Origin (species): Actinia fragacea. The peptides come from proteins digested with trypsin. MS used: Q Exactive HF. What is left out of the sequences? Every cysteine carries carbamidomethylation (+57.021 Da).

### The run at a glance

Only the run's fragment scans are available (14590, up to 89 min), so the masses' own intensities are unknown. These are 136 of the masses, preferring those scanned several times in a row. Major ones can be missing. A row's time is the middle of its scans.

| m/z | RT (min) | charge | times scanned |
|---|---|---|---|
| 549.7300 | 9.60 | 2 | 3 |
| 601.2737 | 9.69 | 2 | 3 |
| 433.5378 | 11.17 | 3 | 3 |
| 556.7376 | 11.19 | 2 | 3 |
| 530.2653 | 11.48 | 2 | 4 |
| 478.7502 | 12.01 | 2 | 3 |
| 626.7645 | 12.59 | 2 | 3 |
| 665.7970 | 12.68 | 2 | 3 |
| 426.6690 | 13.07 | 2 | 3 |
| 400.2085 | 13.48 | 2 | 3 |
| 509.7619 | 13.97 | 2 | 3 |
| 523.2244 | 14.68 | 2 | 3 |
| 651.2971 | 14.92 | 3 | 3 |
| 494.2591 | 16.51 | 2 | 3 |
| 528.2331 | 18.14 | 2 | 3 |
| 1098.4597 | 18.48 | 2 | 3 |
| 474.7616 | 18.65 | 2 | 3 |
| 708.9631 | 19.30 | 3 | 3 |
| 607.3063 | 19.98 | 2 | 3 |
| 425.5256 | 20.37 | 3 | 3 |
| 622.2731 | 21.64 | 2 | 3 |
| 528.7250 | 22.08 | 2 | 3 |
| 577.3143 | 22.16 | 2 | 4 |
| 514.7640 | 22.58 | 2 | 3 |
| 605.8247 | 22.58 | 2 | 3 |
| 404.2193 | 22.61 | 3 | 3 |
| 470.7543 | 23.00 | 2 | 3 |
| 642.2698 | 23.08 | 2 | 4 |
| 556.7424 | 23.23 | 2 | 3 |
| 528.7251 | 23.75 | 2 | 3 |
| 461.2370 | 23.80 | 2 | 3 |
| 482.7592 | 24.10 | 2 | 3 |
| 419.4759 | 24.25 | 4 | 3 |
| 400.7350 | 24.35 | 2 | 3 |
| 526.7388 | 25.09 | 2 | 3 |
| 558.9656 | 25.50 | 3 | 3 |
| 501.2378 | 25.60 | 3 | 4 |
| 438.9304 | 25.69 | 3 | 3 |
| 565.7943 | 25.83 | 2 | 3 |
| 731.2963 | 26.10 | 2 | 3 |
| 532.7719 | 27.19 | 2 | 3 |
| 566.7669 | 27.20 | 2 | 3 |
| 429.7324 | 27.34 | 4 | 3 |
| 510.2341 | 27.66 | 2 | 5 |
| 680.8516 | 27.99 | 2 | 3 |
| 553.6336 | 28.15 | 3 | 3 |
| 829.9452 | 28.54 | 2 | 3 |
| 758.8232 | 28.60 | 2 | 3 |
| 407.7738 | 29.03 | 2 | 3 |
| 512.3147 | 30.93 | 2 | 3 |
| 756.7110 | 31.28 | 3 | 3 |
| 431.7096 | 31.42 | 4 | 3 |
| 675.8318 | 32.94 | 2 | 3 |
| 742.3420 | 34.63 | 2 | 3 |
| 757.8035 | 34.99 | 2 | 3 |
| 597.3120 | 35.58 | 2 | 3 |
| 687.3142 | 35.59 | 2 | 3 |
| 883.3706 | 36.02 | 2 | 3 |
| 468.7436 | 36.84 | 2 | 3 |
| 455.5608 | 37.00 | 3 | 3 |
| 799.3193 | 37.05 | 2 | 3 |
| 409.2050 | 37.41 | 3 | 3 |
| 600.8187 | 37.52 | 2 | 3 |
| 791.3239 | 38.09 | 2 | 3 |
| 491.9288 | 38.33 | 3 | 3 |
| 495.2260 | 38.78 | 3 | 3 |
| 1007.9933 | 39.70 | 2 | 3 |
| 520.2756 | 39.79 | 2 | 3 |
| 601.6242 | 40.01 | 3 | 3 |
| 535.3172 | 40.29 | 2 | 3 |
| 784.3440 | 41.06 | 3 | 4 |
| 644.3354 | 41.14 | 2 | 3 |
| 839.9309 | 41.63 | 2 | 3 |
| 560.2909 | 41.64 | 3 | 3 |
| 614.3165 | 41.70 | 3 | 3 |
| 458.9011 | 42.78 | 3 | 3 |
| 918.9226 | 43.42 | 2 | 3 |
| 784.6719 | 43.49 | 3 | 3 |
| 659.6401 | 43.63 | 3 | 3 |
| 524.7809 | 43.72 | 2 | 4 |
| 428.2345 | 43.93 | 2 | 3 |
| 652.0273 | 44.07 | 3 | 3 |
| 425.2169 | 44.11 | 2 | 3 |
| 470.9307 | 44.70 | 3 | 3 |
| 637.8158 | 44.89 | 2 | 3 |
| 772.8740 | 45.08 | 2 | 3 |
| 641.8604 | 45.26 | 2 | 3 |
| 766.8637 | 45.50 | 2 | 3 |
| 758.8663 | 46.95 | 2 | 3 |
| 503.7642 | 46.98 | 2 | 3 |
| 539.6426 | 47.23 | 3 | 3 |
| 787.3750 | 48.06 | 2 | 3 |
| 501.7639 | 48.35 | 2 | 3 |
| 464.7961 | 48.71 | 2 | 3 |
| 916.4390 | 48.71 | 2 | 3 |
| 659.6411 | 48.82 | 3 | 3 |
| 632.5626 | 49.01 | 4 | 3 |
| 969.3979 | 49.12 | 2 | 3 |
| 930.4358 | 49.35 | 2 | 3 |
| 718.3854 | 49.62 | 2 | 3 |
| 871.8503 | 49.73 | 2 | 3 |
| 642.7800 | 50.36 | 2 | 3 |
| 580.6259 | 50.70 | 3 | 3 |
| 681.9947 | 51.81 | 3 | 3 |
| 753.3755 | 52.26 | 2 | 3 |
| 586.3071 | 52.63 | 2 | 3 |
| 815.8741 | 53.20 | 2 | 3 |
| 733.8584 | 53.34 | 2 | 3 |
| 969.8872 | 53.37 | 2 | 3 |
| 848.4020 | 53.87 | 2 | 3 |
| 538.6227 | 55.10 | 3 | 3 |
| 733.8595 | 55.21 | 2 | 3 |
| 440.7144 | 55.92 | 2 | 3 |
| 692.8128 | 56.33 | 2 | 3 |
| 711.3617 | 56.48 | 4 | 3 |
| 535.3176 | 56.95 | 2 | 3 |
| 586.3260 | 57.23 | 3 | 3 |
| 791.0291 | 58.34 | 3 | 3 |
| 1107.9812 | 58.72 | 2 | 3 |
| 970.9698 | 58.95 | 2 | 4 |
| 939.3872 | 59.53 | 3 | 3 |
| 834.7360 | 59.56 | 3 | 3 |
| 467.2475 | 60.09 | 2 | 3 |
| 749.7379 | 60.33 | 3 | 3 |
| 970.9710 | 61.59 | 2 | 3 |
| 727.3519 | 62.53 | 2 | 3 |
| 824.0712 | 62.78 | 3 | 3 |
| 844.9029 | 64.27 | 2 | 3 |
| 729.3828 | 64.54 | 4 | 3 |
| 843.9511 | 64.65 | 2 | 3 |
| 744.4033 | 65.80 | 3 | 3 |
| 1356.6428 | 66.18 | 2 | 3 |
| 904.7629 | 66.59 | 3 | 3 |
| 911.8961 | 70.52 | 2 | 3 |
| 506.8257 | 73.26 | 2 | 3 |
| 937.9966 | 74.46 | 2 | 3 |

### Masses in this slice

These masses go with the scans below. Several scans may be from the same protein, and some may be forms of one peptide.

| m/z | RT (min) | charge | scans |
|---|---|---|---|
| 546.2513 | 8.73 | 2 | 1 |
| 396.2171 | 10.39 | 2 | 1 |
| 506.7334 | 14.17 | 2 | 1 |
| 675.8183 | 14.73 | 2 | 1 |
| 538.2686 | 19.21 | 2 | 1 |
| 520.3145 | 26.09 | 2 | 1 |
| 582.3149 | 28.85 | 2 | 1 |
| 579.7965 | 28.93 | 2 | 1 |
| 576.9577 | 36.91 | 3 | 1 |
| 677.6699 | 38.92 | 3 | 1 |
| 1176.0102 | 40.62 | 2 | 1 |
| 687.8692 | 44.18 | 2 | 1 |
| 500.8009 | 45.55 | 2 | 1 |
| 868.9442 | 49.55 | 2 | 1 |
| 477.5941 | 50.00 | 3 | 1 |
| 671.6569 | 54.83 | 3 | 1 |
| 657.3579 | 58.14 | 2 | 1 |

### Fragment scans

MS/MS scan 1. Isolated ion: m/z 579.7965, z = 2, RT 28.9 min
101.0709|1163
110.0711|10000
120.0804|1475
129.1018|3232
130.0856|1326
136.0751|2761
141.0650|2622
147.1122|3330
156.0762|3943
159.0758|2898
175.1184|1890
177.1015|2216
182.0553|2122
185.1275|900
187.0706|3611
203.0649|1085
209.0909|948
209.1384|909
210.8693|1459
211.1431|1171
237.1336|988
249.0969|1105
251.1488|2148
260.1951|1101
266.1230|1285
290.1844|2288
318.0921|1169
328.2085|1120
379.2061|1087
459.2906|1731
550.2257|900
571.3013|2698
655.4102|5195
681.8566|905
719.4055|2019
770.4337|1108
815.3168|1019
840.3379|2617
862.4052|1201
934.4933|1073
Peptide candidates: none found

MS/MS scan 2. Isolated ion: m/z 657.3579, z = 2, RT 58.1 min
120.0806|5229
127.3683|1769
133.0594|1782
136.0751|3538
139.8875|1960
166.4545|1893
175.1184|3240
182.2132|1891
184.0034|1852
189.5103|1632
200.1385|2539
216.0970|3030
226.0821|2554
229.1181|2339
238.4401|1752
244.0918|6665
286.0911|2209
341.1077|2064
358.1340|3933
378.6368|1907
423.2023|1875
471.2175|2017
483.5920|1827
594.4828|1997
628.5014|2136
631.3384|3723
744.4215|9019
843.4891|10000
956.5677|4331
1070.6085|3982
Peptide candidates:
#1 NENLVLDELVR 0.99
Marked peaks:
  175.1184 y1
  216.0970 a2
  226.0821 b2-H2O
  229.1181 internal LD
  244.0918 b2
  341.1077 b3-NH3
  358.1340 b3
  471.2175 b4
  631.3384 y5
  744.4215 y6
  843.4891 y7
  956.5677 y8
  1070.6085 y9

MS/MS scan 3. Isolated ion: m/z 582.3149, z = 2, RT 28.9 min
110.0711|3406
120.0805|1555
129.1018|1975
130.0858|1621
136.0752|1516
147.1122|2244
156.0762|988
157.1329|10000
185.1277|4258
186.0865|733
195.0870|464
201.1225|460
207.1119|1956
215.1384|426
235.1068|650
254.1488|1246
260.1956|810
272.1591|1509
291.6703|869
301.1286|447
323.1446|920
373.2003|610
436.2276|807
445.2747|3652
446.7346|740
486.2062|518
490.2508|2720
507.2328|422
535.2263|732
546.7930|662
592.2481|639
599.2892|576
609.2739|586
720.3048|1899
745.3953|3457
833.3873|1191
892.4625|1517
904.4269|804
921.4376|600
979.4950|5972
Peptide candidates:
#1 ALSFYHGQIK 0.99
Marked peaks:
  110.0711 imm. H
  120.0805 imm. F
  129.1018 y1-H2O
  130.0858 y1-NH3
  136.0752 imm. Y
  147.1122 y1
  157.1329 a2
  185.1277 b2
  186.0865 internal GQ
  195.0870 internal HG
  201.1225 internal LS
  207.1119 internal SF-CO
  235.1068 internal SF
  254.1488 b3-H2O
  260.1956 y2
  272.1591 b3
  291.6703 y5²⁺
  301.1286 internal YH
  323.1446 internal HGQ
  373.2003 y6²⁺
  436.2276 internal HGQI
  445.2747 y4
  446.7346 y7²⁺
  486.2062 internal YHGQ
  490.2508 y8²⁺
  535.2263 internal SFYH
  546.7930 y9²⁺
  745.3953 y6
  892.4625 y7
  904.4269 b8
  979.4950 y8

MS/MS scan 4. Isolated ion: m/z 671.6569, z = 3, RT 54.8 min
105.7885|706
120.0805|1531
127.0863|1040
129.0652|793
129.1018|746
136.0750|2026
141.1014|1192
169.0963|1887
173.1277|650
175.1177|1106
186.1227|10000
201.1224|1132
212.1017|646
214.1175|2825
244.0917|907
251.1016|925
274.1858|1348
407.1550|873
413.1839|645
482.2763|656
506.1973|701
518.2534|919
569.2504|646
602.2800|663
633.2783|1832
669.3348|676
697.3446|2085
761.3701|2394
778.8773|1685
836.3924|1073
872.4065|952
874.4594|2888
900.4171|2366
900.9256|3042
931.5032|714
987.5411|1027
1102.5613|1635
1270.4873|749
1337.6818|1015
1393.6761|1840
Peptide candidates:
#1 NVGADYGSFDILKDDEVR 0.99
Marked peaks:
  120.0805 imm. F
  129.0652 internal GA
  136.0750 imm. Y
  175.1177 y1
  186.1227 a2
  214.1175 b2
  244.0917 internal GAD
  274.1858 y2
  407.1550 internal GADY
  518.2534 y4
  633.2783 y5
  697.3446 y12²⁺
  761.3701 y6
  778.8773 y13²⁺
  836.3924 y14²⁺
  874.4594 y7
  900.4171 y16²⁺
  900.9256 y16²⁺ isotope
  987.5411 y8
  1102.5613 y9
  1393.6761 y12

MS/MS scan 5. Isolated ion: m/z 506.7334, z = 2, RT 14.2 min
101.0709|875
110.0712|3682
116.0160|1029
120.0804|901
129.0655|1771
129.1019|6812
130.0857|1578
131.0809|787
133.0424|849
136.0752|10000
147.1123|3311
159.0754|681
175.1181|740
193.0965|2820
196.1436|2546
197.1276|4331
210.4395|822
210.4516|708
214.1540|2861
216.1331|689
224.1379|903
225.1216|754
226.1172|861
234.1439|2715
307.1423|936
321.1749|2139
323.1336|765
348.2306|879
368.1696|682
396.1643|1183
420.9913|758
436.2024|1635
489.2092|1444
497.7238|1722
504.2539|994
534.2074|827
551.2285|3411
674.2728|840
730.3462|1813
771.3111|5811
Peptide candidates:
#1 QIGYDDSSK 0.99
Marked peaks:
  101.0709 a1
  129.1019 y1-H2O
  130.0857 y1-NH3
  136.0752 imm. Y
  147.1123 y1
  214.1540 a2
  216.1331 y2-H2O
  224.1379 b2-H2O
  225.1216 b2-NH3
  234.1439 y2
  321.1749 y3
  436.2024 y4
  497.7238 precursor-H2O²⁺
  534.2074 y5-NH3
  551.2285 y5
  674.2728 b6-H2O
  771.3111 y7

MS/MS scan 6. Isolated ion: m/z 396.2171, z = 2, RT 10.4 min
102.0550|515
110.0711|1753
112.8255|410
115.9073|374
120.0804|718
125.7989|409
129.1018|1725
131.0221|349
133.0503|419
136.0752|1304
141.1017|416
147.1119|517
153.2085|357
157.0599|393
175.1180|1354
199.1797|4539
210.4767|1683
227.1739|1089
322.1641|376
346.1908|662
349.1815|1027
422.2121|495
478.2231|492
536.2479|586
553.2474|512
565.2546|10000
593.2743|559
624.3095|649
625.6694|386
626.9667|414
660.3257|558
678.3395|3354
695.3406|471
Peptide candidates:
#1 ILSESSR 0.90
Marked peaks:
  102.0550 imm. E
  175.1180 y1
  199.1797 a2
  227.1739 b2
  349.1815 y3
  478.2231 y4
  565.2546 y5
  660.3257 y6-H2O
  678.3395 y6

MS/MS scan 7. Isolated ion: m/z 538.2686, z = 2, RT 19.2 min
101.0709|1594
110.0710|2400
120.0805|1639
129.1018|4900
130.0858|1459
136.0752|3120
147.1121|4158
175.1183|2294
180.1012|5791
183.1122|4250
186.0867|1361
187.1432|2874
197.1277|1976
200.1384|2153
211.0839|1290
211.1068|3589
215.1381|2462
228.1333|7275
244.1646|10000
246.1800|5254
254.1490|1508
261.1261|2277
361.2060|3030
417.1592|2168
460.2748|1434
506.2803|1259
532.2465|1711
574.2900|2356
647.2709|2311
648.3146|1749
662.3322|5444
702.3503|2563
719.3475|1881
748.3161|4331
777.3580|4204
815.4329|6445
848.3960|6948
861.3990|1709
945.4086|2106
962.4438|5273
Peptide candidates:
#1 LNADSDVDVK 0.99
Marked peaks:
  129.1018 y1-H2O
  130.0858 y1-NH3
  147.1121 y1
  186.0867 internal NA
  200.1384 a2
  211.1068 b2-NH3
  228.1333 b2
  246.1800 y2
  361.2060 y3
  417.1592 internal DSDV
  460.2748 y4
  662.3322 y6
  777.3580 y7
  848.3960 y8
  945.4086 y9-NH3
  962.4438 y9

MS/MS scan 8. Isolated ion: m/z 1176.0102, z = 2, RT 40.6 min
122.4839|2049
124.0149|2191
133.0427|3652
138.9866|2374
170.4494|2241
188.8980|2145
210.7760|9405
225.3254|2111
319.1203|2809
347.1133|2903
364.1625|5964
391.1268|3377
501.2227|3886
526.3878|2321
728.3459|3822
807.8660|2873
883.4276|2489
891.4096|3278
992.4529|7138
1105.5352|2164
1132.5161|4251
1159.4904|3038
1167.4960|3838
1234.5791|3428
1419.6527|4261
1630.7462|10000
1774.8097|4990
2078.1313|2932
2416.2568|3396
Peptide candidates:
#1 TECWGSPNGQEITYNLHGCK 0.99
Marked peaks:
  133.0427 imm. C(cam)
  319.1203 internal CW-CO
  347.1133 internal CW
  364.1625 y3
  391.1268 b3
  501.2227 y4
  728.3459 y6
  891.4096 y7
  992.4529 y8
  1105.5352 y9
  1167.4960 precursor-NH3²⁺
  1234.5791 y10
  1419.6527 y12
  1630.7462 y14
  1774.8097 y16

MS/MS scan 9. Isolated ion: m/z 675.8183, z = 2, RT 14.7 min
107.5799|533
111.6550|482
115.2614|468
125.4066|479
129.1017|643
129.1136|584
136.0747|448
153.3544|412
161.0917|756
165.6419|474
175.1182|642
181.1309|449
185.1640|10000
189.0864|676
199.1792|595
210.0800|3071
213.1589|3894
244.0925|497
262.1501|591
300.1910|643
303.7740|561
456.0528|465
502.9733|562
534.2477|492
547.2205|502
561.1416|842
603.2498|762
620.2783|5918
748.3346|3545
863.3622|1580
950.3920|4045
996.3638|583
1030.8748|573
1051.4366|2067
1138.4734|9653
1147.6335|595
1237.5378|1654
Peptide candidates:
#1 IVSTSDQPCTSR 0.99
Marked peaks:
  129.1136 imm. R
  161.0917 internal ST-CO
  175.1182 y1
  185.1640 a2
  189.0864 internal ST
  213.1589 b2
  244.0925 internal DQ
  262.1501 y2
  300.1910 b3
  603.2498 y5-NH3
  620.2783 y5
  748.3346 y6
  863.3622 y7
  950.3920 y8
  1051.4366 y9
  1138.4734 y10
  1237.5378 y11

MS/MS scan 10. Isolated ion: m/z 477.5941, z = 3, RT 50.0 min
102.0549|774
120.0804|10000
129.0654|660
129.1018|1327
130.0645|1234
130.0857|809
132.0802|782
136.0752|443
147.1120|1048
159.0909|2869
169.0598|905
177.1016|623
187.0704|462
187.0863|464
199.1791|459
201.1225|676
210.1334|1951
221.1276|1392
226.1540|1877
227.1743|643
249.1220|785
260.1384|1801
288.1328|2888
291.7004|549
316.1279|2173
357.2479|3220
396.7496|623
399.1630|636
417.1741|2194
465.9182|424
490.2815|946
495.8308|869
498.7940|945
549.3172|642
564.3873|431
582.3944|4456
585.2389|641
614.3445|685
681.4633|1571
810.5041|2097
Peptide candidates:
#1 EGFTWEVPKPLK 0.99
Marked peaks:
  102.0549 a1
  120.0804 imm. F
  129.1018 y1-H2O
  130.0857 y1-NH3
  147.1120 y1
  159.0909 imm. W
  169.0598 b2-H2O
  187.0704 b2
  221.1276 internal FT-CO
  226.1540 internal PK
  249.1220 internal FT
  260.1384 internal TW-CO
  288.1328 internal TW
  291.7004 y5²⁺
  316.1279 b3-H2O
  357.2479 y3
  396.7496 y7-H2O²⁺
  417.1741 b4-H2O
  490.2815 y8-NH3²⁺
  498.7940 y8²⁺
  549.3172 y9²⁺
  582.3944 y5
  614.3445 y10-NH3²⁺
  681.4633 y6
  810.5041 y7

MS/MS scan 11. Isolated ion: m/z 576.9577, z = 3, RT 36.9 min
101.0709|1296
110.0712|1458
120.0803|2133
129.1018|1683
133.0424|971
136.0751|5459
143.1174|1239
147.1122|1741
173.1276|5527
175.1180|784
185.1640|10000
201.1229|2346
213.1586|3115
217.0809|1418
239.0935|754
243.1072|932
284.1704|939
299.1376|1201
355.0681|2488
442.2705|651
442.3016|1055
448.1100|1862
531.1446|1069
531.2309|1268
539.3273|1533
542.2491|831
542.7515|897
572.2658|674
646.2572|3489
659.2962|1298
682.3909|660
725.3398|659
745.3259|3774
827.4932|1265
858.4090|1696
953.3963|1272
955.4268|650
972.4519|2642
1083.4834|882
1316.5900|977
Peptide candidates:
#1 LVSLSEQNLVDCSHK 0.99
Marked peaks:
  101.0709 imm. Q
  110.0712 imm. H
  129.1018 y1-H2O
  133.0424 imm. C(cam)
  147.1122 y1
  173.1276 internal SL-CO
  185.1640 a2
  201.1229 internal SL
  213.1586 b2
  217.0809 internal SE
  243.1072 internal QN
  284.1704 y2
  531.2309 y4
  542.2491 y9-NH3²⁺
  542.7515 y9-NH3²⁺ isotope
  646.2572 y5
  745.3259 y6
  858.4090 y7
  955.4268 y8-NH3
  972.4519 y8
  1083.4834 y9-NH3
  1316.5900 y11

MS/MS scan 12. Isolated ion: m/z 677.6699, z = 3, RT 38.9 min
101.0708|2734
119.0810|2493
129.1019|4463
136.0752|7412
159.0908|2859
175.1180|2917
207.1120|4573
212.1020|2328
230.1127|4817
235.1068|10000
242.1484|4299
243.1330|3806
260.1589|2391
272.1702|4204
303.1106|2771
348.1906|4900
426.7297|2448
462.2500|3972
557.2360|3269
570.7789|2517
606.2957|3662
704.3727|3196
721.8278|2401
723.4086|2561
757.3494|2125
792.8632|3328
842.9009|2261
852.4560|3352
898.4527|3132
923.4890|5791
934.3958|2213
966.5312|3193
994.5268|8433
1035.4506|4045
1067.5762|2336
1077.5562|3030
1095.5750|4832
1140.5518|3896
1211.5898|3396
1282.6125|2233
Peptide candidates:
#1 YALVAACAAGGQGHGMIVER 0.99
Marked peaks:
  101.0708 imm. Q
  136.0752 imm. Y
  175.1180 y1
  207.1120 a2
  235.1068 b2
  242.1484 internal VAA
  303.1106 internal AAC
  348.1906 b3
  570.7789 y11²⁺
  606.2957 y12²⁺
  704.3727 y6
  721.8278 y14²⁺
  757.3494 y15²⁺
  792.8632 y16²⁺
  898.4527 y8
  1140.5518 y11
  1211.5898 y12

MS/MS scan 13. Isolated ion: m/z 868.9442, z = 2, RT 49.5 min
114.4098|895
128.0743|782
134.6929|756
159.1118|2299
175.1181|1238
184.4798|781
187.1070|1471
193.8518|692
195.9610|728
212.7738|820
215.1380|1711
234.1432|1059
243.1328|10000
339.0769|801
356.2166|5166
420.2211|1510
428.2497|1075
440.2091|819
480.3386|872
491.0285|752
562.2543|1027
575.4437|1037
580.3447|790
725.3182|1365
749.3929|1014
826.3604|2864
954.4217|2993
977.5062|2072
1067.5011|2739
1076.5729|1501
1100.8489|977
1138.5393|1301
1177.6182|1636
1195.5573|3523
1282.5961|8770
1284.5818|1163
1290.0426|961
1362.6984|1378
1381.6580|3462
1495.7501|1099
Peptide candidates:
#1 LEIVSGALQTYGSQDR 0.99
Marked peaks:
  159.1118 internal VS-CO
  175.1181 y1
  187.1070 internal VS
  215.1380 a2
  243.1328 b2
  356.2166 b3
  562.2543 y5
  725.3182 y6
  826.3604 y7
  954.4217 y8
  1067.5011 y9
  1138.5393 y10
  1195.5573 y11
  1282.5961 y12
  1381.6580 y13

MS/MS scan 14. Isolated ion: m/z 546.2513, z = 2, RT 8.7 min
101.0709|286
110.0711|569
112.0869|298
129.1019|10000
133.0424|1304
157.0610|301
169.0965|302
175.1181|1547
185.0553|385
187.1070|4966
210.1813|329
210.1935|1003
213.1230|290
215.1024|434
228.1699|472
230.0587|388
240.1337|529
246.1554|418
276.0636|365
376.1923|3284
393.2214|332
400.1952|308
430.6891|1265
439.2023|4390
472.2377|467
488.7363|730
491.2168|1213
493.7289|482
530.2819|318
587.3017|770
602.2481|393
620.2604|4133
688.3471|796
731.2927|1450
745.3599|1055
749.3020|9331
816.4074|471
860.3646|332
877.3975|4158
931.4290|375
Peptide candidates:
#1 DVKEEDSNR 0.99
Marked peaks:
  112.0869 imm. R-NH3
  175.1181 y1
  187.1070 a2
  215.1024 b2
  228.1699 internal VK
  376.1923 y3
  430.6891 y7-NH3²⁺
  439.2023 y7²⁺
  472.2377 b4
  488.7363 y8²⁺
  491.2168 y4
  602.2481 y5-H2O
  620.2604 y5
  731.2927 y6-H2O
  749.3020 y6
  860.3646 y7-NH3
  877.3975 y7

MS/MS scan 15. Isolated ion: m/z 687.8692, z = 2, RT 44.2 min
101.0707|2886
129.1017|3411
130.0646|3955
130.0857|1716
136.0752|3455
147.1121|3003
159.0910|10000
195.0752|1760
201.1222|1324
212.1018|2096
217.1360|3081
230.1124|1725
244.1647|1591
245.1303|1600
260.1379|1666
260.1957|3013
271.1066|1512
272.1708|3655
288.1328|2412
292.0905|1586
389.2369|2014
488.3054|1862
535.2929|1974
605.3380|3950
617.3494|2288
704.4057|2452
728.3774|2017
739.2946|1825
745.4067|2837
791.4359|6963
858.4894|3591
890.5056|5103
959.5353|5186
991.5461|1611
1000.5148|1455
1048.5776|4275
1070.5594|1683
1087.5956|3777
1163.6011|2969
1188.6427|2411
Peptide candidates:
#1 WTQTLQEVEIK 0.99
Marked peaks:
  101.0707 imm. Q
  129.1017 y1-H2O
  130.0857 y1-NH3
  147.1121 y1
  159.0910 imm. W
  230.1124 internal TQ
  260.1379 a2
  260.1957 y2
  288.1328 b2
  389.2369 y3
  488.3054 y4
  535.2929 y9-H2O²⁺
  617.3494 y5
  728.3774 y6-NH3
  745.4067 y6
  858.4894 y7
  959.5353 y8
  1070.5594 y9-NH3
  1087.5956 y9
  1188.6427 y10
Likely also present: NPDGTVSVSFVPR (2+, m/z 687.85): b2 212.1018, y2 272.1708, y5 605.3380, y6 704.4057, y7 791.4359, y8 890.5056, y9 991.5461, y10 1048.5776, y11 1163.6011

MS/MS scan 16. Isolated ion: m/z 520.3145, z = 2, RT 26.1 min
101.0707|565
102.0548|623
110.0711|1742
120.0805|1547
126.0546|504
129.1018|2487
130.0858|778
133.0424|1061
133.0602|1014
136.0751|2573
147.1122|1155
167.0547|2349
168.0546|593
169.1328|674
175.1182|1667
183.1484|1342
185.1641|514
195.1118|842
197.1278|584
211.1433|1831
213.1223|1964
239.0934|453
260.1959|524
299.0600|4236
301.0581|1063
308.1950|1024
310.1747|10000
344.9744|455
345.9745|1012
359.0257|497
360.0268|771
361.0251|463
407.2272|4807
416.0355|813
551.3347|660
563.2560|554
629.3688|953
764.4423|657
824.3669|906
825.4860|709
Peptide candidates: no reliable match

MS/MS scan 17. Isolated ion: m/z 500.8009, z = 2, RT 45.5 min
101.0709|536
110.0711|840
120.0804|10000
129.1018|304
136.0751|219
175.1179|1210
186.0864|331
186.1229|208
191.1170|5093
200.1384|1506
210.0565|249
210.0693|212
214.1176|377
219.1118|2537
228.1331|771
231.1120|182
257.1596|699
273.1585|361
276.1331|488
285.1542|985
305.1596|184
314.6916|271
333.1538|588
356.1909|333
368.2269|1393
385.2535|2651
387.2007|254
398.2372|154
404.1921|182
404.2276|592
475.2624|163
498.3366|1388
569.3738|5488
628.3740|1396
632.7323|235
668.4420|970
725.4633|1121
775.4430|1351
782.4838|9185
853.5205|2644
Peptide candidates:
#1 FAGGVAIPLR 0.99
Marked peaks:
  120.0804 imm. F
  175.1179 y1
  186.0864 internal AGG
  191.1170 a2
  214.1176 internal GGV
  219.1118 b2
  228.1331 internal GVA
  276.1331 b3
  285.1542 internal AGGV
  305.1596 a4
  333.1538 b4
  368.2269 y3-NH3
  385.2535 y3
  498.3366 y4
  569.3738 y5
  668.4420 y6
  725.4633 y7
  782.4838 y8
  853.5205 y9

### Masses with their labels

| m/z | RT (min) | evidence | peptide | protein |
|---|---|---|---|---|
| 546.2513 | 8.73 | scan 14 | DVKEEDSNR | Uncharacterized protein LOC116286621 (A0A6P8GZW3) |
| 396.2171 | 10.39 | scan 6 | ILSESSR | Glutaredoxin-3-like (A0A6P8JCN5) |
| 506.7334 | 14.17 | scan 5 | QIGYDDSSK | S-adenosylmethionine synthase (A0A6P8IT70) |
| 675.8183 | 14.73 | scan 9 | IVSTSDQPCTSR | Dual serine/threonine and tyrosine protein kinase (A0A6P8J227) |
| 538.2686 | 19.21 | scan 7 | LNADSDVDVK | Serine/threonine-protein phosphatase 2A 65 kDa regulatory subunit A alpha isoform-like (A0A6P8IC47) |
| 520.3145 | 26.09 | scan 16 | not assigned | - |
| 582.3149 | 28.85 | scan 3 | ALSFYHGQIK | Uncharacterized protein LOC116286621 (A0A6P8GZW3) |
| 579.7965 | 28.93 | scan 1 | not assigned | - |
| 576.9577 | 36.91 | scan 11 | LVSLSEQNLVDCSHK | Cathepsin L1-like (A0A6P8HJU4) |
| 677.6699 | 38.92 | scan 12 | YALVAACAAGGQGHGMIVER | Trifunctional enzyme subunit beta, mitochondrial (A0A6P8HB05) |
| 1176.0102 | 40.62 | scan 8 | TECWGSPNGQEITYNLHGCK | Uncharacterized protein LOC116286621 (A0A6P8GZW3) |
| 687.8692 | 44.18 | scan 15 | WTQTLQEVEIK | Nuclear migration protein nudC (A0A6P8HF53) |
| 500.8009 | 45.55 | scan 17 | FAGGVAIPLR | S-adenosylmethionine synthase (A0A6P8IT70) |
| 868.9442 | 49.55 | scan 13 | LEIVSGALQTYGSQDR | Uncharacterized protein LOC116305227 (A0A6P8IVF0) |
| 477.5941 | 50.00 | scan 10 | EGFTWEVPKPLK | S-adenosylmethionine synthase (A0A6P8IT70) |
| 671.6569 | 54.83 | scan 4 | NVGADYGSFDILKDDEVR | Glutaredoxin-3-like (A0A6P8JCN5) |
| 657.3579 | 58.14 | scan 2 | NENLVLDELVR | Dual serine/threonine and tyrosine protein kinase (A0A6P8J227) |

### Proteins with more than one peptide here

- Scans 2 and 9: 2 peptides of Dual serine/threonine and tyrosine protein kinase (LOC116307807, A0A6P8J227, Actinia tenebrosa). These scans cover residues 134-145 and 223-233 of its 960 residues.
- Scans 3, 8 and 14: 3 peptides of Uncharacterized protein LOC116286621 (LOC116286621, A0A6P8GZW3, Actinia tenebrosa). These scans cover residues 112-120, 160-169 and 202-221 of its 279 residues.
- Scans 4 and 6: 2 peptides of Glutaredoxin-3-like (LOC116308978, A0A6P8JCN5, Actinia tenebrosa). These scans cover residues 37-43 and 183-200 of its 349 residues.
- Scans 5, 10 and 17: 3 peptides of S-adenosylmethionine synthase (LOC116303936, A0A6P8IT70, Actinia tenebrosa). These scans cover residues 82-90, 183-192 and 375-386 of its 387 residues.